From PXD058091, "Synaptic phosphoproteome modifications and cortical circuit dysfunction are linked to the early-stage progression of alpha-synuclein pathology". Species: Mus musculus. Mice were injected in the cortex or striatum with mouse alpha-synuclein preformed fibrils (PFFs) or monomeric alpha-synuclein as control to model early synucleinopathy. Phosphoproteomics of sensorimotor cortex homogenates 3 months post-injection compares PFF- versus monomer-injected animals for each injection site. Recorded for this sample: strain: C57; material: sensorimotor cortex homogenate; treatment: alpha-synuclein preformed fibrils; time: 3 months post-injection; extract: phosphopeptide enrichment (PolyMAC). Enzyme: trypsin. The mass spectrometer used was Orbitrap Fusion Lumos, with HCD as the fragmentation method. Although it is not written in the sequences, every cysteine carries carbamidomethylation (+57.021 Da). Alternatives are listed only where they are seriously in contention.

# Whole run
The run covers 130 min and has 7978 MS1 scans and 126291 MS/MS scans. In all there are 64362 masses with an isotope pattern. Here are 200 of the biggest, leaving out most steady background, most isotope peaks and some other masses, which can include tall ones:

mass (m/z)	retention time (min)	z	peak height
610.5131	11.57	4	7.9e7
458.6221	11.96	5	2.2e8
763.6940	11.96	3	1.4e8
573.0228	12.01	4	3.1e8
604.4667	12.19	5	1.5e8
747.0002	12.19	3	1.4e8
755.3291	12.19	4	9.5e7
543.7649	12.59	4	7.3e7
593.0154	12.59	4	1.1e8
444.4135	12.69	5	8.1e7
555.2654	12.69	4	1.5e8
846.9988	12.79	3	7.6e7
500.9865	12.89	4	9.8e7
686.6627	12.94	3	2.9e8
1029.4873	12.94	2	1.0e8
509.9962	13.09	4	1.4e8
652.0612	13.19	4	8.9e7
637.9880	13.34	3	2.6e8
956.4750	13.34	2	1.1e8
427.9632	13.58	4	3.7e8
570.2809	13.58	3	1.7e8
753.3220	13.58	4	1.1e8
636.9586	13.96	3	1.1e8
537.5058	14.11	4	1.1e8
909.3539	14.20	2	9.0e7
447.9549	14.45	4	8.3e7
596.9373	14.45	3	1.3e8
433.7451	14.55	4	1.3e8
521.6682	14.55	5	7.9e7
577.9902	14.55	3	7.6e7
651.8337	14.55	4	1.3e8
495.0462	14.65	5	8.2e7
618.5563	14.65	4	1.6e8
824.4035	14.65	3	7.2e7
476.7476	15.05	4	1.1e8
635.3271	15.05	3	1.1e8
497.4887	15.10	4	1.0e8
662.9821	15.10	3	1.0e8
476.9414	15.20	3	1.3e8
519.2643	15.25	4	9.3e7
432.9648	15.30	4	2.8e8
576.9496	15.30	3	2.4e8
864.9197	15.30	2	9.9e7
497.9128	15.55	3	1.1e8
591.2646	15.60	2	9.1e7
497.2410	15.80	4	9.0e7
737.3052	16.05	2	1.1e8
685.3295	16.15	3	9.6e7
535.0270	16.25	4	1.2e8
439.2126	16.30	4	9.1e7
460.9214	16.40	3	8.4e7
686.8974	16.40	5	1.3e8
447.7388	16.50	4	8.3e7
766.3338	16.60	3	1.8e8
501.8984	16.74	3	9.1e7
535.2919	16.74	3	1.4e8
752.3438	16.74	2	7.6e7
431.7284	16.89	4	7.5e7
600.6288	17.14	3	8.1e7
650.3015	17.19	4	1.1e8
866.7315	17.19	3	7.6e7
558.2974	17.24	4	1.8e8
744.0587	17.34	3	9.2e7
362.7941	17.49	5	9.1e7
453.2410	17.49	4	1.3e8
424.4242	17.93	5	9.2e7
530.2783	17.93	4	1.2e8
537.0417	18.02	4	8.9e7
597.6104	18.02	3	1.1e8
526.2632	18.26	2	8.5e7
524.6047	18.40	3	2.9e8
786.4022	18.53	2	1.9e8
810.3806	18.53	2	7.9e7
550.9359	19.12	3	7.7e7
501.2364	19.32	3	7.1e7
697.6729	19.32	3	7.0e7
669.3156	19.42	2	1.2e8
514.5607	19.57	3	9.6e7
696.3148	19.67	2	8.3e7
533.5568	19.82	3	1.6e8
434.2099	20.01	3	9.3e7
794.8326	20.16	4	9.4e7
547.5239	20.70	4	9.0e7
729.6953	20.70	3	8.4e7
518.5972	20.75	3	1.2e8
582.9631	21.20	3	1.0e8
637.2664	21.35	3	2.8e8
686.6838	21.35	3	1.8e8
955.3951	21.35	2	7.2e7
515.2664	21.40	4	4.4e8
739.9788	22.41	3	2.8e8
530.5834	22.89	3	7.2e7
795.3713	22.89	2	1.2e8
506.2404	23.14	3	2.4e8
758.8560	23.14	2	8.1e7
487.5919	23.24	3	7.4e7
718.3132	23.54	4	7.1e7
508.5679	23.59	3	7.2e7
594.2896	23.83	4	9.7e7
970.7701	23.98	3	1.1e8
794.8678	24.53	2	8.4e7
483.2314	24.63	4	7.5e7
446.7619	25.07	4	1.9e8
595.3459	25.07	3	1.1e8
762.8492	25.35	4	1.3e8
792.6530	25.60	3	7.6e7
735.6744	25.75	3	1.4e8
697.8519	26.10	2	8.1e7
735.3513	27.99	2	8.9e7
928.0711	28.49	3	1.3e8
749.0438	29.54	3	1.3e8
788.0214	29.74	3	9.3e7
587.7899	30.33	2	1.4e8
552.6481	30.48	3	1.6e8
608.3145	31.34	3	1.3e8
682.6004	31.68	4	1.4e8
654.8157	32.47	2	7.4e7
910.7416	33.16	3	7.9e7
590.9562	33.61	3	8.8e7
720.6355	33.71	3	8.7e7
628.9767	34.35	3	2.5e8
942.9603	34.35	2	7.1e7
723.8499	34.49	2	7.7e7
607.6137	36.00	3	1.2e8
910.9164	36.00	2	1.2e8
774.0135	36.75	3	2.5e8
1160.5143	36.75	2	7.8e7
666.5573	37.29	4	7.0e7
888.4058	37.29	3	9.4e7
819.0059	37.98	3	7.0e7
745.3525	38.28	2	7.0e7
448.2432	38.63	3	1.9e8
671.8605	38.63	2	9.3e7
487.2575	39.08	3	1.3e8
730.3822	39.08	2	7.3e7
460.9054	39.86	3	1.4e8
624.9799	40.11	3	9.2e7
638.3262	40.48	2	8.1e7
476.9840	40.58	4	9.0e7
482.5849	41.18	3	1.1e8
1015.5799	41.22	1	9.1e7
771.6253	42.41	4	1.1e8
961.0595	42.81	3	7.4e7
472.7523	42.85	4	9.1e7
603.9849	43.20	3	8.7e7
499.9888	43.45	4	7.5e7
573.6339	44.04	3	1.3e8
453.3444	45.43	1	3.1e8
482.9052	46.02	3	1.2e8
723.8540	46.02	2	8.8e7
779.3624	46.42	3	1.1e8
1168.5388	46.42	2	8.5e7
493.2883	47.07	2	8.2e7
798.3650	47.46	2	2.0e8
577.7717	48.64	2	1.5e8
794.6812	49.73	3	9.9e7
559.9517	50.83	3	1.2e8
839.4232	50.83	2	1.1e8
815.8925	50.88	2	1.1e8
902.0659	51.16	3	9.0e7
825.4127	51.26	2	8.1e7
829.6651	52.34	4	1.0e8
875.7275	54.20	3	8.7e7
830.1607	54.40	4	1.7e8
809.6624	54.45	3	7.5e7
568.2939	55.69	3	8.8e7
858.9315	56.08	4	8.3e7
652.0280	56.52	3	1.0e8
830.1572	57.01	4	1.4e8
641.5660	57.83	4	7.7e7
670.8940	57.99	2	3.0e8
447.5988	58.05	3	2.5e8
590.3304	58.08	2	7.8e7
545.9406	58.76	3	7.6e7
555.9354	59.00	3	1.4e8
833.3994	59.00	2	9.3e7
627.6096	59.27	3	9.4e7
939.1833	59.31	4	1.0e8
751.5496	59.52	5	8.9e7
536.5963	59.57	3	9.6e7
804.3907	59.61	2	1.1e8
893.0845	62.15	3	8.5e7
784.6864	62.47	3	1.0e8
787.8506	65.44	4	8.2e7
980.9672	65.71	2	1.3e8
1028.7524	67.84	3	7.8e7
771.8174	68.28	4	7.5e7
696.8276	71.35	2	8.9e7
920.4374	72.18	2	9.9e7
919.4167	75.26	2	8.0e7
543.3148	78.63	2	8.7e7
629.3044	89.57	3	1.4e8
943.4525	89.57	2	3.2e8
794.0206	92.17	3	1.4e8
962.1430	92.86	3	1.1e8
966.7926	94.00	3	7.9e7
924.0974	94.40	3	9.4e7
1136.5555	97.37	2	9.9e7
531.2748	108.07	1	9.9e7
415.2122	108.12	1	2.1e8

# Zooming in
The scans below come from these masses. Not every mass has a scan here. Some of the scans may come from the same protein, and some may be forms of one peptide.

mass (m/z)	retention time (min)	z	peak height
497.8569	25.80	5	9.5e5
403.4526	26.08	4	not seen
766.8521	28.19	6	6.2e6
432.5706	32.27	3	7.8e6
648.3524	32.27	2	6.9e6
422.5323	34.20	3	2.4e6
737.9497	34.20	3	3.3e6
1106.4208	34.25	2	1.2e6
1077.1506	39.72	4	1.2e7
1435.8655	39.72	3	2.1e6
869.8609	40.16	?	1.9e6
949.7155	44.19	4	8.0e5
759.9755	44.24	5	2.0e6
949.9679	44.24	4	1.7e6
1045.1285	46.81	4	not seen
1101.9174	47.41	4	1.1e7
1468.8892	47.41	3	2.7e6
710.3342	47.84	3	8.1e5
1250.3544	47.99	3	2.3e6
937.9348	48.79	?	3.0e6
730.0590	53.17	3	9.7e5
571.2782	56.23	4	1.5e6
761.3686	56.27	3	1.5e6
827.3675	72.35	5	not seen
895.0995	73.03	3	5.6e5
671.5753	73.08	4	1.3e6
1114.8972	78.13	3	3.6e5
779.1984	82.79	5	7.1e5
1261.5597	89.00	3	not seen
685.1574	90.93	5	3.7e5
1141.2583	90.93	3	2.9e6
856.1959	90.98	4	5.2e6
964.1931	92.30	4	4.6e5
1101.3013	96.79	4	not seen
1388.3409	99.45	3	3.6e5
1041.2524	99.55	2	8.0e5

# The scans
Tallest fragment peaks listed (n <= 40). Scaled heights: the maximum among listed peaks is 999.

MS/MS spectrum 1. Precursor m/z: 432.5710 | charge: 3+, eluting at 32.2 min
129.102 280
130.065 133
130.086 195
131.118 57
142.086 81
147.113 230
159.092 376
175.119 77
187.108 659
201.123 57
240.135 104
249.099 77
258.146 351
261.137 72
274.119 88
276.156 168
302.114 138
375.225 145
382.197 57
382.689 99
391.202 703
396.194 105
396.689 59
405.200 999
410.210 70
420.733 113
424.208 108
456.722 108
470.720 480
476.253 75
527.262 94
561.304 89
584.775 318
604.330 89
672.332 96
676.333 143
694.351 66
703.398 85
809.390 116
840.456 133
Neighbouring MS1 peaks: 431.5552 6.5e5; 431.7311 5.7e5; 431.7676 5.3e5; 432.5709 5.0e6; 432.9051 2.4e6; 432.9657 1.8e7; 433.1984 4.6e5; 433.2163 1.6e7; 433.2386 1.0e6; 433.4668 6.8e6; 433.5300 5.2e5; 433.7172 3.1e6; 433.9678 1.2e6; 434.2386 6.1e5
Matched peaks:
- 147.11: y1 +K
- 604.33: y5
- 703.40: y6 +V
- 840.46: y7 +H
- 420.73: y7^2
- 129.10: y1-H2O
- 130.09: y1-NH3
- 258.15: y2-NH3
- 476.25: y8-NH3^2
- 187.11: a2
Possible peptides: {"DVLQHVDTIQK": "90%"}
Protein: Monoglyceride lipase (Mgll, O35678)
Likely interfering peptide: RKEEEHMIDWVEK (4+), giving y2 276.16, y3 375.23, y4 561.30, b5 672.33, y5 676.33, b6 809.39

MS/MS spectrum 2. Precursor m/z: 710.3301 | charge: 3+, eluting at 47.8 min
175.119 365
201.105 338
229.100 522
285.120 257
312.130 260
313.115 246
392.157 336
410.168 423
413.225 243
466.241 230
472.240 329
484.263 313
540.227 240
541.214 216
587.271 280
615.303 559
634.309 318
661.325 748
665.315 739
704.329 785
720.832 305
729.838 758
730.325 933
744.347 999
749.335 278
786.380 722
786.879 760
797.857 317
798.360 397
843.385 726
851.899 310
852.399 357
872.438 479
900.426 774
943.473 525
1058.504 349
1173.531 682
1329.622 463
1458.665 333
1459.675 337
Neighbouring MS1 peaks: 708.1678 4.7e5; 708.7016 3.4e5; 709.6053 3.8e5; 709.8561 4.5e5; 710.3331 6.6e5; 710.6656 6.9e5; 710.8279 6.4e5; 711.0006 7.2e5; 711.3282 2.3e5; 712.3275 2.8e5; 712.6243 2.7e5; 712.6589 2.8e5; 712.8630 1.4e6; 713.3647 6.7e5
Matched peaks:
- 175.12: y1 +R
- 413.23: y3 +HT
- 484.26: y4 +A
- 615.30: y5 +M
- 744.35: y6 +E
- 872.44: y7 +K
- 943.47: y8 +A
- 472.24: y8^2
- 1058.50: y9 +D
- 1173.53: y10 +D
- 587.27: y10^2
- 1329.62: y12 +GV
- 665.32: y12^2
- 1458.67: y13 +E
- 729.84: y13^2
- 786.38: y14^2 +I
- 851.90: y15^2 +M
- 900.43: y16^2 +P
- 720.83: y13-H2O^2
- 843.39: y15-NH3^2
- 312.13: b4-H2O
- 313.12: b4-NH3
- 410.17: b5-NH3
- 540.23: b6-H2O
- 749.34: b15-NH3^2
- 704.33: precursor-H2O^3
- 201.11: int(PM-CO)
- 229.10: int(PM)
- 786.88: y14^2 13C
- 852.40: y15^2 13C
- 1459.68: y13 13C
Possible peptides: {"QGGSPMIEGVDDAKEMAHTR": "99%"}
Protein: Unconventional myosin-Va (Myo5a, Q99104)

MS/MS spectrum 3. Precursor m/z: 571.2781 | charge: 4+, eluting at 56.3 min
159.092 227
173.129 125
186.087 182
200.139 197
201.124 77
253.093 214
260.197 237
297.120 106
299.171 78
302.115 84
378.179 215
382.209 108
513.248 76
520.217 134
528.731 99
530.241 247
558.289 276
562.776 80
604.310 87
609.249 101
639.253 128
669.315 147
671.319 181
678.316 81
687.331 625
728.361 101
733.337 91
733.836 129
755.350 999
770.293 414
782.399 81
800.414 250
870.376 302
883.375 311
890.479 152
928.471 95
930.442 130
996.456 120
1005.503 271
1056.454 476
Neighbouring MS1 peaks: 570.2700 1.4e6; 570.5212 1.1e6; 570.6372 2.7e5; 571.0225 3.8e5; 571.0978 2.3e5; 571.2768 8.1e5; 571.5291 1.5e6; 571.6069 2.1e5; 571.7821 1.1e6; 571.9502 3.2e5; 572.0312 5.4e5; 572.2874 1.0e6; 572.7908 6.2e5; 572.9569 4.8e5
Matched peaks:
- 530.24: y4
- 755.35: y6 +PQ
- 378.18: y6^2
- 870.38: y7 +D
- 1056.45: y8 +W
- 528.73: y8^2
- 558.29: b5
- 687.33: b6 +E
- 800.41: b7 +L
- 928.47: b8 +Q
- 520.22: y8-NH3^2
- 733.34: y12-NH3^2
- 669.32: b6-H2O
- 782.40: b7-H2O
- 173.13: int(TV-CO)
- 186.09: int(AN)
- 201.12: int(TV)
- 299.17: int(ANI)
- 302.12: int(WD)
- 609.25: int(PQHMD)
- 159.09: immonium W
- 733.84: y12-NH3^2 13C
Possible peptides: {"KTVNDELQANIWDPQHMDK": "90%"}
Protein: Protein EFR3 homolog B (Efr3b, Q6ZQ18)
Likely interfering peptide: HDEAWMILK (2+), giving b2 253.09, y2 260.20, b5 639.25, b6 770.29, b7 883.38, y7 890.48, b8 996.46, y8 1005.50

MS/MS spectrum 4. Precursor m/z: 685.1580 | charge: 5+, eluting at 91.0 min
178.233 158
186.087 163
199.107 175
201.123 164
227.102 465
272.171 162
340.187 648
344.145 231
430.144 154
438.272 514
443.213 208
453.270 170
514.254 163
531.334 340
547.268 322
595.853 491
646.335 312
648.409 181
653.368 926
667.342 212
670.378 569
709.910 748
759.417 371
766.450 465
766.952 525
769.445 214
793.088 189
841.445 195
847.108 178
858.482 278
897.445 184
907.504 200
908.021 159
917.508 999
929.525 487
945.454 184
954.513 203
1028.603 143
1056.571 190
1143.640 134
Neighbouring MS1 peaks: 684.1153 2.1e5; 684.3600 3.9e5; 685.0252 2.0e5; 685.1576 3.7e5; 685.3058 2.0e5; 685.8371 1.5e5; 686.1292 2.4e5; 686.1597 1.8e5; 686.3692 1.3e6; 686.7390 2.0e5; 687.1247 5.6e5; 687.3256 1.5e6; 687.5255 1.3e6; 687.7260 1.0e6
Matched peaks:
- 272.17: y2 +PR
- 531.33: y9^2
- 595.85: y10^2 +E
- 653.37: y11^2 +D
- 709.91: y12^2 +I
- 766.45: y13^2 +I
- 907.50: y16^2 +PGQ
- 670.38: b6
- 769.45: b7 +V
- 954.51: b9 +GQ
- 340.19: int(EPI)
- 766.95: y13^2 13C
Possible peptides: {"KIGELEVGQMENIS(+79.97)PGQIIDEPIRPVNIPR": "90%"}
Protein: Unconventional myosin-Va (Myo5a, Q99104)

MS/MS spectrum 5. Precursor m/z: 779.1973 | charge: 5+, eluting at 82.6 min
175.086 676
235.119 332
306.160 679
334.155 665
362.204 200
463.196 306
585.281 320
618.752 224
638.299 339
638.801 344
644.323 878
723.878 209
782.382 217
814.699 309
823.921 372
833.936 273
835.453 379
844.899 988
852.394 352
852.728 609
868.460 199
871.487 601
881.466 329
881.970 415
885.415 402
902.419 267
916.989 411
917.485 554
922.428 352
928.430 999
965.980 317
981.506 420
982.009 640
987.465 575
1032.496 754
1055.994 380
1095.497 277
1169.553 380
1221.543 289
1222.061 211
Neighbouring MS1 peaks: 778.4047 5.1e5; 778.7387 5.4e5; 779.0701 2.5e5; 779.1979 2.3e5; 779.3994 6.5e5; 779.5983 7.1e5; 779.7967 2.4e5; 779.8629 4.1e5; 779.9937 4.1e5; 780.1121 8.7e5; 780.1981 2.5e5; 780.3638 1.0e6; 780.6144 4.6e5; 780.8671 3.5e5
Matched peaks:
- 362.20: y3 +SQK
- 871.49: y8
- 965.98: y18^2
- 644.32: y18^3
- 881.47: b16^2
- 916.99: b17^2 +A
- 981.51: b18^2 +E
- 868.46: y17-H3PO4^2
- 881.97: b16^2 13C
- 917.49: b17^2 13C
- 982.01: b18^2 13C
Possible peptides: {"TTIPHALLTWRPTSGEAEPPS(+79.97)PSAVSEKPLDAISQK": "35%", "TTIPHALLTWRPTSGEAEPPSPSAVS(+79.97)EKPLDAISQK": "15%", "TTIPHALLTWRPTSGEAEPPSPS(+79.97)AVSEKPLDAISQK": "10%"}
The peaks do not settle the modification site.
Protein: Brefeldin A-inhibited guanine nucleotide-exchange protein 1 (Arfgef1, G3X9K3), if the peptide is right

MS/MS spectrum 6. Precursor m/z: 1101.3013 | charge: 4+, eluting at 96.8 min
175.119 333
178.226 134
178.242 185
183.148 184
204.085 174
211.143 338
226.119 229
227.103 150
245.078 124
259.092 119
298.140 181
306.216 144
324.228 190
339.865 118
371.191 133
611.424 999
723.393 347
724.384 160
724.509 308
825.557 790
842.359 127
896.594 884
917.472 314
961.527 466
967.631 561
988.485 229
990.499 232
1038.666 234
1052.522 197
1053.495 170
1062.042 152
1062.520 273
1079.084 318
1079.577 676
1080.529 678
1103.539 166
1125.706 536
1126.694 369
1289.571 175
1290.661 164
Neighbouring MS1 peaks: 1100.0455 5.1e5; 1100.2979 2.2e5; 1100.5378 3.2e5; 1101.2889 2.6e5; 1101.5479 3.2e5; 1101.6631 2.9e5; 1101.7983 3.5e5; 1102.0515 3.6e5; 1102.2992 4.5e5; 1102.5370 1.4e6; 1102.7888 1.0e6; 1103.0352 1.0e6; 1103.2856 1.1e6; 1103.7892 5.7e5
Matched peaks:
- 175.12: y1 +R
- 611.42: y5
- 306.22: y5^2
- 724.51: y6 +L
- 825.56: y7 +T
- 896.59: y8 +A
- 967.63: y9 +A
- 1038.67: y10 +A
- 1125.71: y11 +S
- 917.47: b9
- 1080.53: b10 +Y
- 1062.52: b10-H2O
- 183.15: int(PL-CO)
- 211.14: int(PL)
- 245.08: int(ED)
- 324.23: int(PLL)
Possible peptides: {"LKDVGGEAFYPLLEDDQS(+79.97)NLPHSNSNNELSAAATLPLIIR": "30%", "LKDVGGEAFYPLLEDDQSNLPHSNS(+79.97)NNELSAAATLPLIIR": "30%", "LKDVGGEAFYPLLEDDQSNLPHS(+79.97)NSNNELSAAATLPLIIR": "25%"}
The peaks do not settle the modification site.
Protein: TBC domain-containing protein kinase-like protein (Tbck, Q8BM85)

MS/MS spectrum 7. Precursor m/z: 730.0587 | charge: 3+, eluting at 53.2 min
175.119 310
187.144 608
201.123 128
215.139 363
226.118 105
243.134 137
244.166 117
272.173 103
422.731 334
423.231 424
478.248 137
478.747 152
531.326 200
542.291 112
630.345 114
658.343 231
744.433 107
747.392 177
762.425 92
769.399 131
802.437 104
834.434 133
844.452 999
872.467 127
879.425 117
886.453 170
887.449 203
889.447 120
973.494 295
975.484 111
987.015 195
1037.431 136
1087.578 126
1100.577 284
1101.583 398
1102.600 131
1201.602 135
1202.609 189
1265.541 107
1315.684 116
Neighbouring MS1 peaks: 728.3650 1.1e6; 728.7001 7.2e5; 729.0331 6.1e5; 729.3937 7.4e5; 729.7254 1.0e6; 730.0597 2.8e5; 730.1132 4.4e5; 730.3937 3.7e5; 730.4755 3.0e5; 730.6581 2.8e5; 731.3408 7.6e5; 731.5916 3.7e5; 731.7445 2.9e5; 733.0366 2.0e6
Matched peaks:
- 175.12: y1 +R
- 744.43: y7
- 1087.58: y10 +VDE
- 1202.61: y11 +D
- 886.45: y16^2
- 1101.58: b9
- 1315.68: b11 +VD
- 658.34: b11^2
- 542.29: b9-H2O^2
Possible peptides: {"FLRELQAQDVDEGATARLR": "90%"}
Protein: Obscurin (Obscn, A2AAJ9)

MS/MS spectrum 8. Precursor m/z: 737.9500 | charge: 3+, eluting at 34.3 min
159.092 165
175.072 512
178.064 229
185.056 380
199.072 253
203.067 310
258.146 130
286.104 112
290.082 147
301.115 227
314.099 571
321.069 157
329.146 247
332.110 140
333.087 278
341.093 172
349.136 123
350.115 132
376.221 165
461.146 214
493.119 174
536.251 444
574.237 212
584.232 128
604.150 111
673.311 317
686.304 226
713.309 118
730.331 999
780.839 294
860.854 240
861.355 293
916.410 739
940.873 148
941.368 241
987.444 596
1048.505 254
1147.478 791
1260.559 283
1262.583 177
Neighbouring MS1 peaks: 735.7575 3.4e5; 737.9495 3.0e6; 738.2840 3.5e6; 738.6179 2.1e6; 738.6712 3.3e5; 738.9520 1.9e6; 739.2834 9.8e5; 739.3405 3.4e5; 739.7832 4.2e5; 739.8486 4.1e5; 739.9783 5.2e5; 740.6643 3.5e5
Matched peaks:
- 376.22: y3 +TQK
- 536.25: y4 +C
- 673.31: y5 +H
- 730.33: y6 +G
- 916.41: y7 +W
- 987.44: y8 +A
- 1147.48: y9 +C
- 574.24: y9^2
- 1260.56: y10 +L
- 780.84: y13^2 +GDQ
- 860.85: y14^2 +C
- 940.87: y15^2 +C
- 203.07: b2 +DS
- 332.11: b3 +E
- 258.15: y2-NH3
- 713.31: y6-NH3
- 686.30: y11-NH3^2
- 185.06: b2-H2O
- 314.10: b3-H2O
- 175.07: a2
- 290.08: int(EC)
- 301.12: int(GDQ)
- 321.07: int(CC)
- 333.09: int(CGD)
- 461.15: int(CGDQ)
- 493.12: int(CCGD)
- 159.09: immonium W
- 861.36: y14^2 13C
- 941.37: y15^2 13C
Possible peptides: {"DSECCGDQLCAWGHCTQK": "99%"}
Protein: Dickkopf-related protein 3 (Dkk3, Q9QUN9)

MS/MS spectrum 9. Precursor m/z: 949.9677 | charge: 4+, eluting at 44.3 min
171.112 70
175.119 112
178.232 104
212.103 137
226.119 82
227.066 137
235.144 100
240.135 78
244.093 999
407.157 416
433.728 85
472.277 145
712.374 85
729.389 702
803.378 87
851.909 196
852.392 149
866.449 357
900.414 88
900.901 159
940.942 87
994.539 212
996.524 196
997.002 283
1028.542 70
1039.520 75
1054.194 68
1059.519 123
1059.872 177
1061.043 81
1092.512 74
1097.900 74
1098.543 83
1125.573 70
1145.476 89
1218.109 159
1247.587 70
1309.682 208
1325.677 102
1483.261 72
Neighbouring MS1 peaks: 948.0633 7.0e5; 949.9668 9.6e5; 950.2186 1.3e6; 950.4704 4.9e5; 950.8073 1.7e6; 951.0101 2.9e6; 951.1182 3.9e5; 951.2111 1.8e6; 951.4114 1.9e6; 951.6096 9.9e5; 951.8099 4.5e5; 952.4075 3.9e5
Matched peaks:
- 175.12: y1 +R
- 729.39: y6
- 866.45: y7 +H
- 433.73: y7^2
- 994.54: y8 +K
- 1309.68: y11 +SEV
- 997.00: y17^2
- 1061.04: y18^2 +K
- 1125.57: y19^2 +E
- 1218.11: y21^2 +GQ
- 1483.26: y26^2
- 1059.52: y28^3 +PN
- 244.09: b2 +DQ
- 407.16: b3 +Y
- 227.07: b2-NH3
- 171.11: int(LG)
- 212.10: int(NP)
Possible peptides: {"DQYVNPNSQTTLGQEKPSEQEISEVKHPETINR selected as M+1": "75%", "DQYVNPN(+0.98)SQTTLGQEKPSEQEISEVKHPETINR": "5%", "DQYVN(+0.98)PNSQTTLGQEKPSEQEISEVKHPETINR": "5%"}
A deamidated peptide is hard to tell from a heavier isotope of the unmodified one.
Protein: Brefeldin A-inhibited guanine nucleotide-exchange protein 1 (Arfgef1, G3X9K3)

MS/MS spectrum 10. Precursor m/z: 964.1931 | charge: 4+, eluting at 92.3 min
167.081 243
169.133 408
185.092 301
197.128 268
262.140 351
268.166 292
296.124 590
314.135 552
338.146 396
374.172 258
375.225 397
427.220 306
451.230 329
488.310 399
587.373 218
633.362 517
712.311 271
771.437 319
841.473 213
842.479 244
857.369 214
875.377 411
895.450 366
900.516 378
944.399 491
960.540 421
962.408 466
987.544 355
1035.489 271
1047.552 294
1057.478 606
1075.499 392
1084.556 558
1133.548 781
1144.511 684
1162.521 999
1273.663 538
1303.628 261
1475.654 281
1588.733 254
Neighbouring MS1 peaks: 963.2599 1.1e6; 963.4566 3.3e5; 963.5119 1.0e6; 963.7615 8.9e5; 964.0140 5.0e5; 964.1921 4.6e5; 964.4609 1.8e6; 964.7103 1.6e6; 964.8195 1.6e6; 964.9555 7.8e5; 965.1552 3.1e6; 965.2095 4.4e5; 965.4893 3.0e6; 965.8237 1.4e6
Matched peaks: nothing assigned
Possible peptides: no confident match

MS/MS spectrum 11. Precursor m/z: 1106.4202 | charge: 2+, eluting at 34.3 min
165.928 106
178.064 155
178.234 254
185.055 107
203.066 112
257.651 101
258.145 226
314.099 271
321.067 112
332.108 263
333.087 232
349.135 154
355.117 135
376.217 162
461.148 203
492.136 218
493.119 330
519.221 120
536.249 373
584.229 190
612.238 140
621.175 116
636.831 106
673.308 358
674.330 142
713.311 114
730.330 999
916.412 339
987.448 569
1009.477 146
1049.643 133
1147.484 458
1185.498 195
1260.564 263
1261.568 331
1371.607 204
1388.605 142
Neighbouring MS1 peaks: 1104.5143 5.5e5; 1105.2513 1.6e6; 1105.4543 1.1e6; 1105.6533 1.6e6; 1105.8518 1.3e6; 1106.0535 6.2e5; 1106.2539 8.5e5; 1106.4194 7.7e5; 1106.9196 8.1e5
The same neutral mass as scan 8, in a different charge state and at about the same time. Shared peaks include scan 8's y3, y4, y5, y6, y7, y8, y9 and y10.
Matched peaks:
- 376.22: y3 +TQK
- 536.25: y4 +C
- 673.31: y5 +H
- 730.33: y6 +G
- 916.41: y7 +W
- 987.45: y8 +A
- 1147.48: y9 +C
- 1260.56: y10 +L
- 1388.61: y11 +Q
- 203.07: b2 +DS
- 332.11: b3 +E
- 492.14: b4 +C
- 258.15: y2-NH3
- 519.22: y4-NH3
- 713.31: y6-NH3
- 1371.61: y11-NH3
- 185.06: b2-H2O
- 314.10: b3-H2O
- 321.07: int(CC)
- 333.09: int(CGD)
- 355.12: int(GHC)
- 461.15: int(CGDQ)
- 493.12: int(CCGD)
- 1261.57: y10 13C
Possible peptides: {"DSECCGDQLCAWGHCTQK": "99%"}
Protein: Dickkopf-related protein 3 (Dkk3, Q9QUN9)

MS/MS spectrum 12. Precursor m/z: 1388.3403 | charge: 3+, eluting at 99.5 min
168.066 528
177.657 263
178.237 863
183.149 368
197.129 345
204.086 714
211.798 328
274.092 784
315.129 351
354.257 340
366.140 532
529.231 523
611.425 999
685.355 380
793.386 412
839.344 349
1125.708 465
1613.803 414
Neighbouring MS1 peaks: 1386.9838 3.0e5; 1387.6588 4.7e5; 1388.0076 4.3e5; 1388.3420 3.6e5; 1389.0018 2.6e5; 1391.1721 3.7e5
Matched peaks:
- 611.43: y5
- 1125.71: y11
- 529.23: b6
- 315.13: int(GGEA)
Possible peptides: {"DVGGEAFY(+79.97)PLLEDDQSNLPHSNSNNELSAAATLPLIIR selected as M+2": "15%", "DVGGEAFYPLLEDDQS(+79.97)NLPHSNSNNELSAAATLPLIIR selected as M+2": "10%", "DVGGEAFYPLLEDDQSNLPHSNS(+79.97)NNELSAAATLPLIIR selected as M+2": "10%", "DVGGEAFYPLLEDDQSNLPHS(+79.97)NSNNELSAAATLPLIIR selected as M+2": "10%"}
The peaks do not settle the modification site.
Protein: TBC domain-containing protein kinase-like protein (Tbck, Q8BM85), if the peptide is right

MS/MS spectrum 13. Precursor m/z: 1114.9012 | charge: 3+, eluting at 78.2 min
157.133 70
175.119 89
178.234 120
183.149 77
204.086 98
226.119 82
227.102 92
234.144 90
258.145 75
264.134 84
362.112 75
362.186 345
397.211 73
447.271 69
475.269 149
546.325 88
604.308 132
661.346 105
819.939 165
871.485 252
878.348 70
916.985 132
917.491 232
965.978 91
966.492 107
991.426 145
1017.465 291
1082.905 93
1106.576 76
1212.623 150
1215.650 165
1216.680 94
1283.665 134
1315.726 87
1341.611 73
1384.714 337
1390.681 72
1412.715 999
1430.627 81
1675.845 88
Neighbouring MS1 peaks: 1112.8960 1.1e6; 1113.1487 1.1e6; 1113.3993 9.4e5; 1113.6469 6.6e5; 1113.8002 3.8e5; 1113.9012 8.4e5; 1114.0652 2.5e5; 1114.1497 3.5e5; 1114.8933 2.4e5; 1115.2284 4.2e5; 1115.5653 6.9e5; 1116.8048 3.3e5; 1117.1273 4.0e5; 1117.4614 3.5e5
Matched peaks:
- 546.33: y5
- 661.35: y6 +D
- 871.49: y8 +PL
- 1215.65: y11 +SEK
- 965.98: y18^2
- 1212.62: b11
- 1283.67: b12 +A
- 1412.72: b13 +E
- 258.15: y2-NH3
- 819.94: y16-H3PO4^2
- 916.99: y18-H3PO4^2
- 1675.85: b16-H3PO4
- 1390.68: b26-NH3^2
- 157.13: a2
- 1384.71: a13
- 227.10: int(EP)
- 362.11: int(PPS(+79.97))
- 917.49: y18-H3PO4^2 13C
Possible peptides: {"ALLTWRPTSGEAEPPS(+79.97)PSAVSEKPLDAISQK": "80%", "ALLTWRPTSGEAEPPSPS(+79.97)AVSEKPLDAISQK": "10%"}
The peaks do not settle the modification site.
Protein: Brefeldin A-inhibited guanine nucleotide-exchange protein 1 (Arfgef1, G3X9K3)

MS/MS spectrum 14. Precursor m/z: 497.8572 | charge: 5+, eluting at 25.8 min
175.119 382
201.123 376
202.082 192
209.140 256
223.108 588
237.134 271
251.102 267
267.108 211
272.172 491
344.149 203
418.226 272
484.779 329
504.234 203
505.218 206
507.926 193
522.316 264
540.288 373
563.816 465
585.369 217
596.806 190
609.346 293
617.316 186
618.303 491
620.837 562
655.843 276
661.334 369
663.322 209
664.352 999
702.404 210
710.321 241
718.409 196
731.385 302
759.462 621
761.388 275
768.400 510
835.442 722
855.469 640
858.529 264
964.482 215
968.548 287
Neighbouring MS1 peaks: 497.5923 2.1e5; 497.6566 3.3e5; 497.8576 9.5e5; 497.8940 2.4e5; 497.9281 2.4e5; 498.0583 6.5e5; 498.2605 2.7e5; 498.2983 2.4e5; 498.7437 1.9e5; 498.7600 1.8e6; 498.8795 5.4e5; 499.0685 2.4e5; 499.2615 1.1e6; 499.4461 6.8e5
Matched peaks:
- 175.12: y1 +R
- 522.32: y4 +PHL
- 609.35: y5 +S
- 835.44: y7 +PE
- 418.23: y7^2
- 964.48: y8 +E
- 663.32: y11^2 +SHH
- 761.39: y13^2 +PV
- 507.93: y13^3
- 617.32: y16^3 +LQS
- 504.23: b4-H2O
- 505.22: b4-NH3
- 618.30: b5-NH3
- 731.39: b6-NH3
- 661.33: int(PESPHL)
Possible peptides: {"QQQHLLQSPVSHHEPESPHLR selected as M+1": "90%"}
Protein: Brefeldin A-inhibited guanine nucleotide-exchange protein 1 (Arfgef1, G3X9K3)

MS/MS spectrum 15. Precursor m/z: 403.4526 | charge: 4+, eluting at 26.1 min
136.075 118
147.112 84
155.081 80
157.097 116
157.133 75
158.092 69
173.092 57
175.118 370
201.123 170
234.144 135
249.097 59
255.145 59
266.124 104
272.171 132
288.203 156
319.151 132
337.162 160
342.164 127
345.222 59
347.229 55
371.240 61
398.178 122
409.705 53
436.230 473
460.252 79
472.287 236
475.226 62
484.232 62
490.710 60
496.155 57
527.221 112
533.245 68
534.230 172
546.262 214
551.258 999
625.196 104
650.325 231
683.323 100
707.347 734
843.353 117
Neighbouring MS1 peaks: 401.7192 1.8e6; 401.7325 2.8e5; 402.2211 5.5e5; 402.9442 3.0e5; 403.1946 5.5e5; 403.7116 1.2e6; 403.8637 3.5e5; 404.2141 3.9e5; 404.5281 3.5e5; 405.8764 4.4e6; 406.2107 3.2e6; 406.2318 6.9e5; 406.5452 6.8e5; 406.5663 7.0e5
Matched peaks:
- 175.12: y1 +R
- 843.35: y8
- 490.71: y9^2 +H
- 534.23: y10^2 +S
- 158.09: y1-NH3
- 157.13: a2
Possible peptides: {"ALIFVSHGAGEHCGR": "90%"}
Protein: Monoglyceride lipase (Mgll, O35678)
Likely interfering peptide: HQAFEAELHANADR (4+), giving b2 266.12, b3 337.16, y4 475.23, b4 484.23, y5 546.26, y6 683.32

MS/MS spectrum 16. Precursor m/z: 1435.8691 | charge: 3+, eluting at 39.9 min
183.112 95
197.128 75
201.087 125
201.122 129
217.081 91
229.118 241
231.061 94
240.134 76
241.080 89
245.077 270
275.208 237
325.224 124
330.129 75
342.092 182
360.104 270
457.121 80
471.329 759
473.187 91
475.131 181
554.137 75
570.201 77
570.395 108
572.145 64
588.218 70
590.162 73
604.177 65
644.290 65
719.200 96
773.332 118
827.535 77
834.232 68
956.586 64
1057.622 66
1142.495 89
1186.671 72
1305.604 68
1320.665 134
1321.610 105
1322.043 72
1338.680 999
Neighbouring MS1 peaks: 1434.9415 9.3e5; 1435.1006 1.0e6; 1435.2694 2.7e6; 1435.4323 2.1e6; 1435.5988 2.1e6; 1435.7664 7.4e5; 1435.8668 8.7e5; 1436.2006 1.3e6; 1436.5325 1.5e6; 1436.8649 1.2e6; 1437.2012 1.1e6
Matched peaks:
- 275.21: y2 +KK
- 471.33: y4 +PV
- 570.40: y5 +V
- 827.54: y7 +EK
- 956.59: y8 +E
- 1057.62: y9 +T
- 1186.67: y10 +E
- 229.12: b2 +LD
- 473.19: b4 +ED
- 588.22: b5 +D
- 570.20: b5-H2O
- 201.12: a2
- 325.22: int(KVP)
- 342.09: int(DED-H2O)
- 360.10: int(DED)
- 475.13: int(DEDD)
Possible peptides: {"LDEDDEDDDEDDEDDEDDDDDDFDEEETEEKVPVKK": "90%"}
Protein: Nucleophosmin (Npm1, Q61937)

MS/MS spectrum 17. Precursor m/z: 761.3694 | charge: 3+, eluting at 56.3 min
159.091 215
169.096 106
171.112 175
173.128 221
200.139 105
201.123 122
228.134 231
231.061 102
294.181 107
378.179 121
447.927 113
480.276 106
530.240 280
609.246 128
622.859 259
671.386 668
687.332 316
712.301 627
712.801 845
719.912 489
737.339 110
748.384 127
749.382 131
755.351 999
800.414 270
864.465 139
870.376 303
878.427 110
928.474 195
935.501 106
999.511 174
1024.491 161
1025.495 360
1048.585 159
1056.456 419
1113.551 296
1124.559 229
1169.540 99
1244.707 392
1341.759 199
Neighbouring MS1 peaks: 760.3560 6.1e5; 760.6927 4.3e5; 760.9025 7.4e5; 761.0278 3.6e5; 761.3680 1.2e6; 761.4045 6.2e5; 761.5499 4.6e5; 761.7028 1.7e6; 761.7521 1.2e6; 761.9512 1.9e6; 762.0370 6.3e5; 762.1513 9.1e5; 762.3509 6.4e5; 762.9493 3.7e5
The same neutral mass as scan 3, at another charge and at about the same time. Shared peaks include scan 3's b6, b7, b8, y4, y6, y6^2, y7 and y8.
Matched peaks:
- 530.24: y4
- 755.35: y6 +PQ
- 378.18: y6^2
- 870.38: y7 +D
- 1056.46: y8 +W
- 1169.54: y9 +I
- 687.33: b6
- 800.41: b7 +L
- 928.47: b8 +Q
- 999.51: b9 +A
- 1113.55: b10 +N
- 737.34: y6-H2O
- 609.25: int(PQHMD)
- 159.09: immonium W
Possible peptides: {"KTVNDELQANIWDPQHMDK": "99%"}
Protein: Protein EFR3 homolog B (Efr3b, Q6ZQ18)

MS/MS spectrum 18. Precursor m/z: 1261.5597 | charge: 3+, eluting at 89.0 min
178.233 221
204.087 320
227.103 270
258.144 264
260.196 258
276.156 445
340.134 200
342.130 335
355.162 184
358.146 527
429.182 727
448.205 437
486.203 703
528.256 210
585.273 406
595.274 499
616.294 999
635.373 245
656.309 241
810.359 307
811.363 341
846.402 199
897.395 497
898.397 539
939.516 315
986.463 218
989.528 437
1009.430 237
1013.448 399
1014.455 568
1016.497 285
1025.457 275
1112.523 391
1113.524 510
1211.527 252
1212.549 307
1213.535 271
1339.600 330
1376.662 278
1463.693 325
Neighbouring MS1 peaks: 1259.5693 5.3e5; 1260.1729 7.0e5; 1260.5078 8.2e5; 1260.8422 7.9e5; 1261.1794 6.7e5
Matched peaks:
- 260.20: y2 +LK
- 635.37: y5 +FEV
- 989.53: y8 +PEQ
- 1376.66: y12
- 1463.69: y13 +S
- 846.40: b8-H2O
Possible peptides: {"YGSLNSLESTSSSGIGSY(+79.97)STQMSGTDNPEQFEVLK selected as M+2": "20%", "YGSLNS(+79.97)LESTSSSGIGSYSTQMSGTDNPEQFEVLK selected as M+2": "20%", "YGS(+79.97)LNSLESTSSSGIGSYSTQMSGTDNPEQFEVLK selected as M+2": "5%"}
The peaks do not settle the modification site.
Protein: Brefeldin A-inhibited guanine nucleotide-exchange protein 1 (Arfgef1, G3X9K3), if the peptide is right

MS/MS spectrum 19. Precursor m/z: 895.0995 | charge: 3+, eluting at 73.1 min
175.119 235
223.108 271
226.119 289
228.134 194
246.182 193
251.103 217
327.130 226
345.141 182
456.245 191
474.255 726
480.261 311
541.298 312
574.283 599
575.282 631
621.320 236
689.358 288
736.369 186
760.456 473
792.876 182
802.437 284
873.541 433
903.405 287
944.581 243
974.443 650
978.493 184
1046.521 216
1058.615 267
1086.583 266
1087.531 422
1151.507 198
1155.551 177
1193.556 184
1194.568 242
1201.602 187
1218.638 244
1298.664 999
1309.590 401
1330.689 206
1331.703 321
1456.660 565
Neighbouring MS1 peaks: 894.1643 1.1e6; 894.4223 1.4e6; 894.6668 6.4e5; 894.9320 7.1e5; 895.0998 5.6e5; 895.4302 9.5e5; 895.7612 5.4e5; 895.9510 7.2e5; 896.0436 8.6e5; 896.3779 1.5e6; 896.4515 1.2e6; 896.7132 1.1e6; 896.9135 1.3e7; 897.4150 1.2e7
Matched peaks:
- 246.18: y2 +VK
- 760.46: y7
- 873.54: y8 +L
- 944.58: y9 +A
- 1058.62: y10 +N
- 1218.64: y11 +C
- 903.41: b8
- 974.44: b9 +A
- 1087.53: b10 +I
- 456.25: b4-NH3
- 228.13: b4-H2O^2
Possible peptides: {"KKTDDDAEAICSMCNALTTAQIVK": "90%"}
Protein: Unconventional myosin-Va (Myo5a, Q99104)

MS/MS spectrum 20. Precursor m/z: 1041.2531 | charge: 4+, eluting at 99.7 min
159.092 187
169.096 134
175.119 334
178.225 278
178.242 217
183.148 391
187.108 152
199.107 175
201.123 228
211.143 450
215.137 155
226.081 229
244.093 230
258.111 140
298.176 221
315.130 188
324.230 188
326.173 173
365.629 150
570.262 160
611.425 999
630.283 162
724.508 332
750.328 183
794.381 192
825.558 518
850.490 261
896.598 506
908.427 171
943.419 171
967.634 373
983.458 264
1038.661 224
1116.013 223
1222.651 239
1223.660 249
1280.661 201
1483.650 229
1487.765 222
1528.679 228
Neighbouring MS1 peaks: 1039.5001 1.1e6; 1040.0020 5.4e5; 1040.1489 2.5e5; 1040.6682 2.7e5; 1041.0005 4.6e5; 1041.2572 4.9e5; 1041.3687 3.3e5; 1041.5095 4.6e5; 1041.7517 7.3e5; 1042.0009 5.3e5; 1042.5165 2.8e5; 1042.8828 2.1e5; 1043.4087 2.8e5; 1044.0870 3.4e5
Matched peaks:
- 175.12: y1 +R
- 611.43: y5
- 724.51: y6 +L
- 825.56: y7 +T
- 896.60: y8 +A
- 967.63: y9 +A
- 1038.66: y10 +A
- 187.11: a2
- 226.08: int(GGE-H2O)
- 244.09: int(GGE)
- 258.11: int(GEA)
- 315.13: int(GGEA)
- 324.23: int(PLL)
Possible peptides: {"DVGGEAFY(+79.97)PLLEDDQSNLPHSNSNNELSAAATLPLIIR selected as M+1": "20%", "DVGGEAFYPLLEDDQS(+79.97)NLPHSNSNNELSAAATLPLIIR selected as M+1": "10%", "DVGGEAFYPLLEDDQSNLPHSNS(+79.97)NNELSAAATLPLIIR selected as M+1": "5%", "DVGGEAFYPLLEDDQSNLPHS(+79.97)NSNNELSAAATLPLIIR selected as M+1": "5%"}
The peaks do not settle the modification site.
Protein: TBC domain-containing protein kinase-like protein (Tbck, Q8BM85), if the peptide is right

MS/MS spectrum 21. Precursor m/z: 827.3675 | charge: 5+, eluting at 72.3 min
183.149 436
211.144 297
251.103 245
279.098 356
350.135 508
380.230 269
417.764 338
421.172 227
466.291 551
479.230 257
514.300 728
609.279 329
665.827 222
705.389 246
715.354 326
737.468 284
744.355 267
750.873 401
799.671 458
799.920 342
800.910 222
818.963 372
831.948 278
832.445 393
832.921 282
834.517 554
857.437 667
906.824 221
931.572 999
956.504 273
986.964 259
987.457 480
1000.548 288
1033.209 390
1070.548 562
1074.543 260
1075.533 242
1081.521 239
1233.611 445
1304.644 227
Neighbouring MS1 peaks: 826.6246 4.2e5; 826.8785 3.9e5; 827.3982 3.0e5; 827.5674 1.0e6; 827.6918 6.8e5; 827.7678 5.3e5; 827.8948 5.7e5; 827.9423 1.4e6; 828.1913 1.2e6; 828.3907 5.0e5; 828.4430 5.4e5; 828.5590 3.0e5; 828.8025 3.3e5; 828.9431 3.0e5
Matched peaks:
- 479.23: y5
- 609.28: b12^2
- 665.83: b13^2 +L
- 715.35: b14^2 +V
- 750.87: b15^2 +A
- 986.96: b19^2
Possible peptides: {"CGSGPVHISGQHLVAVEEDAES(+79.97)EDEDEEDVKLLGMSGK": "60%"}
Protein: Nucleophosmin (Npm1, Q61937), if the peptide is right
Likely interfering peptide: DYAAYNVLDDPELR (2+), giving b2 279.10, b3 350.14, b4 421.17, y4 514.30, y6 744.36, y7 857.44, y8 956.50, y9 1070.55, y10 1233.61, y11 1304.64

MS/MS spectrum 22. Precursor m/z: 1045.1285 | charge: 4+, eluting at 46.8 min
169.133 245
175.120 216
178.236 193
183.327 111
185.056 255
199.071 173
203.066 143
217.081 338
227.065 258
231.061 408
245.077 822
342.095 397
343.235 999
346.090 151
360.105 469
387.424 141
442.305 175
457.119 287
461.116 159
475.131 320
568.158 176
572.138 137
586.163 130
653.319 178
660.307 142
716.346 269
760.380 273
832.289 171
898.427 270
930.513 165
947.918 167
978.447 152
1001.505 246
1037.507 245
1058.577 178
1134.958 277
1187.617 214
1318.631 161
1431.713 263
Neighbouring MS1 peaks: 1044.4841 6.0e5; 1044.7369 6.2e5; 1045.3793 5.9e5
Against scan 16, the neutral mass is about 128.10 Da lighter. Shifted by that mass: scan 16's y4 to 343.24 (y3 here), y5 to 442.31 (y4 here), y10 to 1058.58 (y9 here).
Matched peaks:
- 343.24: y3 +PVK
- 442.31: y4 +V
- 1058.58: y9
- 1187.62: y10 +E
- 1431.71: y12 +DE
- 716.35: y12^2
- 1134.96: y19^2
- 832.29: b7
- 342.10: int(DED-H2O)
- 346.09: int(DDD)
- 360.11: int(DED)
- 461.12: int(DDDD)
- 475.13: int(DEDD)
Possible peptides: {"LDEDDEDDDEDDEDDEDDDDDDFDEEETEEKVPVK": "60%"}
Protein: Nucleophosmin (Npm1, Q61937), if the peptide is right

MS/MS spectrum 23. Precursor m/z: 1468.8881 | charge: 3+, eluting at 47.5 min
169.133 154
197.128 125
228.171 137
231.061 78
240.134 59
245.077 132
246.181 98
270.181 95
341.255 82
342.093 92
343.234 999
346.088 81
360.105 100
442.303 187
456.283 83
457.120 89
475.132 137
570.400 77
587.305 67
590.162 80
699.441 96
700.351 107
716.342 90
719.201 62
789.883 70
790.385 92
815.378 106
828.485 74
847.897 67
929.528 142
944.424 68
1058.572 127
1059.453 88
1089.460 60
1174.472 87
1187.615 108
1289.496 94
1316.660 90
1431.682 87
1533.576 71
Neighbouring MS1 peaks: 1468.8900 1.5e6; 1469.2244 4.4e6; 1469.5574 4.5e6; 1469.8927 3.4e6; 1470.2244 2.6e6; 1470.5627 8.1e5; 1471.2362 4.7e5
Matched peaks:
- 246.18: y2 +VK
- 343.23: y3 +P
- 442.30: y4 +V
- 570.40: y5 +K
- 699.44: y6 +E
- 828.49: y7 +E
- 929.53: y8 +T
- 1058.57: y9 +E
- 1187.62: y10 +E
- 1316.66: y11 +E
- 1431.68: y12 +D
- 716.34: y12^2
- 789.88: y13^2 +F
- 228.17: b2 +VK
- 341.26: b3 +L
- 456.28: b4 +D
- 700.35: b6 +ED
- 815.38: b7 +D
- 944.42: b8 +E
- 1059.45: b9 +D
- 1174.47: b10 +D
- 1289.50: b11 +D
- 1533.58: b13 +ED
- 169.13: int(VP-CO)
- 197.13: int(VP)
- 231.06: int(DD)
- 245.08: int(DE)
- 342.09: int(DED-H2O)
- 346.09: int(DDD)
- 360.11: int(DED)
- 475.13: int(DEDD)
- 790.39: y13^2 13C
Possible peptides: {"VKLDEDDEDDDEDDEDDEDDDDDDFDEEETEEKVPVK": "99%"}
Protein: Nucleophosmin (Npm1, Q61937)

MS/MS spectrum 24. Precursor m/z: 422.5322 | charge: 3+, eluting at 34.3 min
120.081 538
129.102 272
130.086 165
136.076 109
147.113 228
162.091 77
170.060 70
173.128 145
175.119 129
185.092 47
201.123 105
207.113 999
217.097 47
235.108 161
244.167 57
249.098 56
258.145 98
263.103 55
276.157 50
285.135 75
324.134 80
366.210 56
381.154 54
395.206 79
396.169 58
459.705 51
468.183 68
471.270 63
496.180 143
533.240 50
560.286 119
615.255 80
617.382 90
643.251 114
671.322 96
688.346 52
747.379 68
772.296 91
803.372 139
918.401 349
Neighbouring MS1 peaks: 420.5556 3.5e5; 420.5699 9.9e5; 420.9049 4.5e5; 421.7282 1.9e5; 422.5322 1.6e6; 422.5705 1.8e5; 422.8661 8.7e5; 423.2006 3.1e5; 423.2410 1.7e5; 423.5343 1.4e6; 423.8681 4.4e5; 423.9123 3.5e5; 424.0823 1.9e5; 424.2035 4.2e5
Matched peaks:
- 147.11: y1 +K
- 276.16: y2 +E
- 560.29: y4 +HF
- 688.35: y5 +Q
- 803.37: y6 +D
- 918.40: y7 +D
- 459.71: y7^2
- 533.24: y8^2 +F
- 201.12: b2 +IS
- 129.10: y1-H2O
- 130.09: y1-NH3
- 258.15: y2-H2O
- 671.32: y5-NH3
- 173.13: a2
- 207.11: int(SF-CO)
- 217.10: int(SF-H2O)
- 235.11: int(SF)
- 263.10: int(FD)
- 285.14: int(HF)
- 381.15: int(DQH)
- 496.18: int(DDQH)
- 120.08: immonium F
Possible peptides: {"ISFDDQHFEK": "99%"}
Protein: Kinesin-like protein KIF1A (Kif1a, P33173)

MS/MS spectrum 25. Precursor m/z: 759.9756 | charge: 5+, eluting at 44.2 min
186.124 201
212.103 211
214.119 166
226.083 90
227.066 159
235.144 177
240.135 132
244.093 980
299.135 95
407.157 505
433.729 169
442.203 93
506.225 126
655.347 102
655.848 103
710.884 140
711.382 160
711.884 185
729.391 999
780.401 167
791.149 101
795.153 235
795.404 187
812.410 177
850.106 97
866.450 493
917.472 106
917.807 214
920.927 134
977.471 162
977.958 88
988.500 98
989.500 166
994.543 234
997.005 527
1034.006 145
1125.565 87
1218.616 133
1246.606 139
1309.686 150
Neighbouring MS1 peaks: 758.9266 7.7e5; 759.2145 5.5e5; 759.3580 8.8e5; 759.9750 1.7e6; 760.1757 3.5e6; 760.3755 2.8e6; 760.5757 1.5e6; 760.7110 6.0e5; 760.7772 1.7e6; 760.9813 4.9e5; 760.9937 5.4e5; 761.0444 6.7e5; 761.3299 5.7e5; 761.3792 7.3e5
Matched peaks:
- 729.39: y6
- 866.45: y7 +H
- 433.73: y7^2
- 994.54: y8 +K
- 1309.69: y11 +SEV
- 655.35: y11^2
- 711.88: y12^2 +I
- 997.01: y17^2
- 1125.57: y19^2 +EK
- 812.41: y21^3 +GQ
- 850.11: y22^3 +L
- 917.47: y24^3 +TT
- 244.09: b2 +DQ
- 407.16: b3 +Y
- 506.23: b4 +V
- 977.47: b26^3
- 711.38: y6-H2O
- 988.50: y17-NH3^2
- 226.08: b2-H2O
- 227.07: b2-NH3
- 186.12: int(VN-CO)
- 212.10: int(NP)
- 214.12: int(VN)
- 299.14: int(PNS)
- 655.85: y11^2 13C
- 917.81: y24^3 13C
Possible peptides: {"DQYVNPNSQTTLGQEKPSEQEISEVKHPETINR": "90%"}
Protein: Brefeldin A-inhibited guanine nucleotide-exchange protein 1 (Arfgef1, G3X9K3)

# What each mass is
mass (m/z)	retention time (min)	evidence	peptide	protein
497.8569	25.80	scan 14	QQQHLLQSPVSHHEPESPHLR selected as M+1	Arfgef1
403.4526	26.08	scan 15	ALIFVSHGAGEHCGR	Mgll
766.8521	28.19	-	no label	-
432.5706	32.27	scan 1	DVLQHVDTIQK	Mgll
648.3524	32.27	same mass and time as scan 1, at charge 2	DVLQHVDTIQK	Mgll
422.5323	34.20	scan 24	ISFDDQHFEK	Kif1a
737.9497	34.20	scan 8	DSECCGDQLCAWGHCTQK	Dkk3
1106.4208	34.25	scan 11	DSECCGDQLCAWGHCTQK	Dkk3
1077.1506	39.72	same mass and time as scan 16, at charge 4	LDEDDEDDDEDDEDDEDDDDDDFDEEETEEKVPVKK	Npm1
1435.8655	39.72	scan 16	LDEDDEDDDEDDEDDEDDDDDDFDEEETEEKVPVKK	Npm1
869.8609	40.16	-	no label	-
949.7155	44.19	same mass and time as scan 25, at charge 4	DQYVNPNSQTTLGQEKPSEQEISEVKHPETINR	Arfgef1
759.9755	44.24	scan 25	DQYVNPNSQTTLGQEKPSEQEISEVKHPETINR	Arfgef1
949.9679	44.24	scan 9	DQYVNPNSQTTLGQEKPSEQEISEVKHPETINR selected as M+1 (uncertain)	Arfgef1
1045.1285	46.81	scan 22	LDEDDEDDDEDDEDDEDDDDDDFDEEETEEKVPVK (uncertain)	Npm1, if the peptide is right
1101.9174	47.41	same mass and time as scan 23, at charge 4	VKLDEDDEDDDEDDEDDEDDDDDDFDEEETEEKVPVK	Npm1
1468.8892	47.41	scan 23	VKLDEDDEDDDEDDEDDEDDDDDDFDEEETEEKVPVK	Npm1
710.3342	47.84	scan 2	QGGSPMIEGVDDAKEMAHTR	Myo5a
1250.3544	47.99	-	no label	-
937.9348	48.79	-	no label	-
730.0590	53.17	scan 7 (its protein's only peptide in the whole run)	FLRELQAQDVDEGATARLR	Obscn (rests on one peptide)
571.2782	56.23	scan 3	KTVNDELQANIWDPQHMDK	Efr3b
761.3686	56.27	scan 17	KTVNDELQANIWDPQHMDK	Efr3b
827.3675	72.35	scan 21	CGSGPVHISGQHLVAVEEDAES(+79.97)EDEDEEDVKLLGMSGK (uncertain)	Npm1, if the peptide is right
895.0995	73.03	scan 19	KKTDDDAEAICSMCNALTTAQIVK	Myo5a
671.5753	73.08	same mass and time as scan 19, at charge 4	KKTDDDAEAICSMCNALTTAQIVK	Myo5a
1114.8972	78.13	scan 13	ALLTWRPTSGEAEPPS(+79.97)PSAVSEKPLDAISQK (site uncertain)	Arfgef1
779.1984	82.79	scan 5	TTIPHALLTWRPTSGEAEPPS(+79.97)PSAVSEKPLDAISQK (only a guess)	Arfgef1, if the peptide is right
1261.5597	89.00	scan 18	YGSLNSLESTSSSGIGSY(+79.97)STQMSGTDNPEQFEVLK selected as M+2 (only a guess)	Arfgef1, if the peptide is right
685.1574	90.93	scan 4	KIGELEVGQMENIS(+79.97)PGQIIDEPIRPVNIPR	Myo5a
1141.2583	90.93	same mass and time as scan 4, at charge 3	KIGELEVGQMENIS(+79.97)PGQIIDEPIRPVNIPR	Myo5a
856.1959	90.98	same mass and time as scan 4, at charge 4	KIGELEVGQMENIS(+79.97)PGQIIDEPIRPVNIPR	Myo5a
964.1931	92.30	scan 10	no label	-
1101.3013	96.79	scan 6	LKDVGGEAFYPLLEDDQS(+79.97)NLPHSNSNNELSAAATLPLIIR (site uncertain)	Tbck
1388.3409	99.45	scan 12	DVGGEAFY(+79.97)PLLEDDQSNLPHSNSNNELSAAATLPLIIR selected as M+2 (only a guess)	Tbck, if the peptide is right
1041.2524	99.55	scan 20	DVGGEAFY(+79.97)PLLEDDQSNLPHSNSNNELSAAATLPLIIR selected as M+1 (only a guess)	Tbck, if the peptide is right

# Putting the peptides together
- Scans 1 and 15: 2 peptides of Monoglyceride lipase (Mgll, O35678). These scans cover residues 43-57 and 99-109 of its 303 residues.
- Scans 2, 4 and 19: 3 peptides of Unconventional myosin-Va (Myo5a, Q99104). These scans cover residues 290-309, 1437-1466 and 1756-1779 of its 1853 residues.
- Scans 9, 13, 14 and 25: 3 peptides of Brefeldin A-inhibited guanine nucleotide-exchange protein 1 (Arfgef1, G3X9K3). These scans cover residues 227-247, 626-658 and 1535-1565 of its 1846 residues. Scans 5 and 18 may belong here too.
- Scans 16 and 23: 2 peptides of Nucleophosmin (Npm1, Q61937). These scans cover residues 156-193 of its 292 residues. Scans 21 and 22 may belong here too.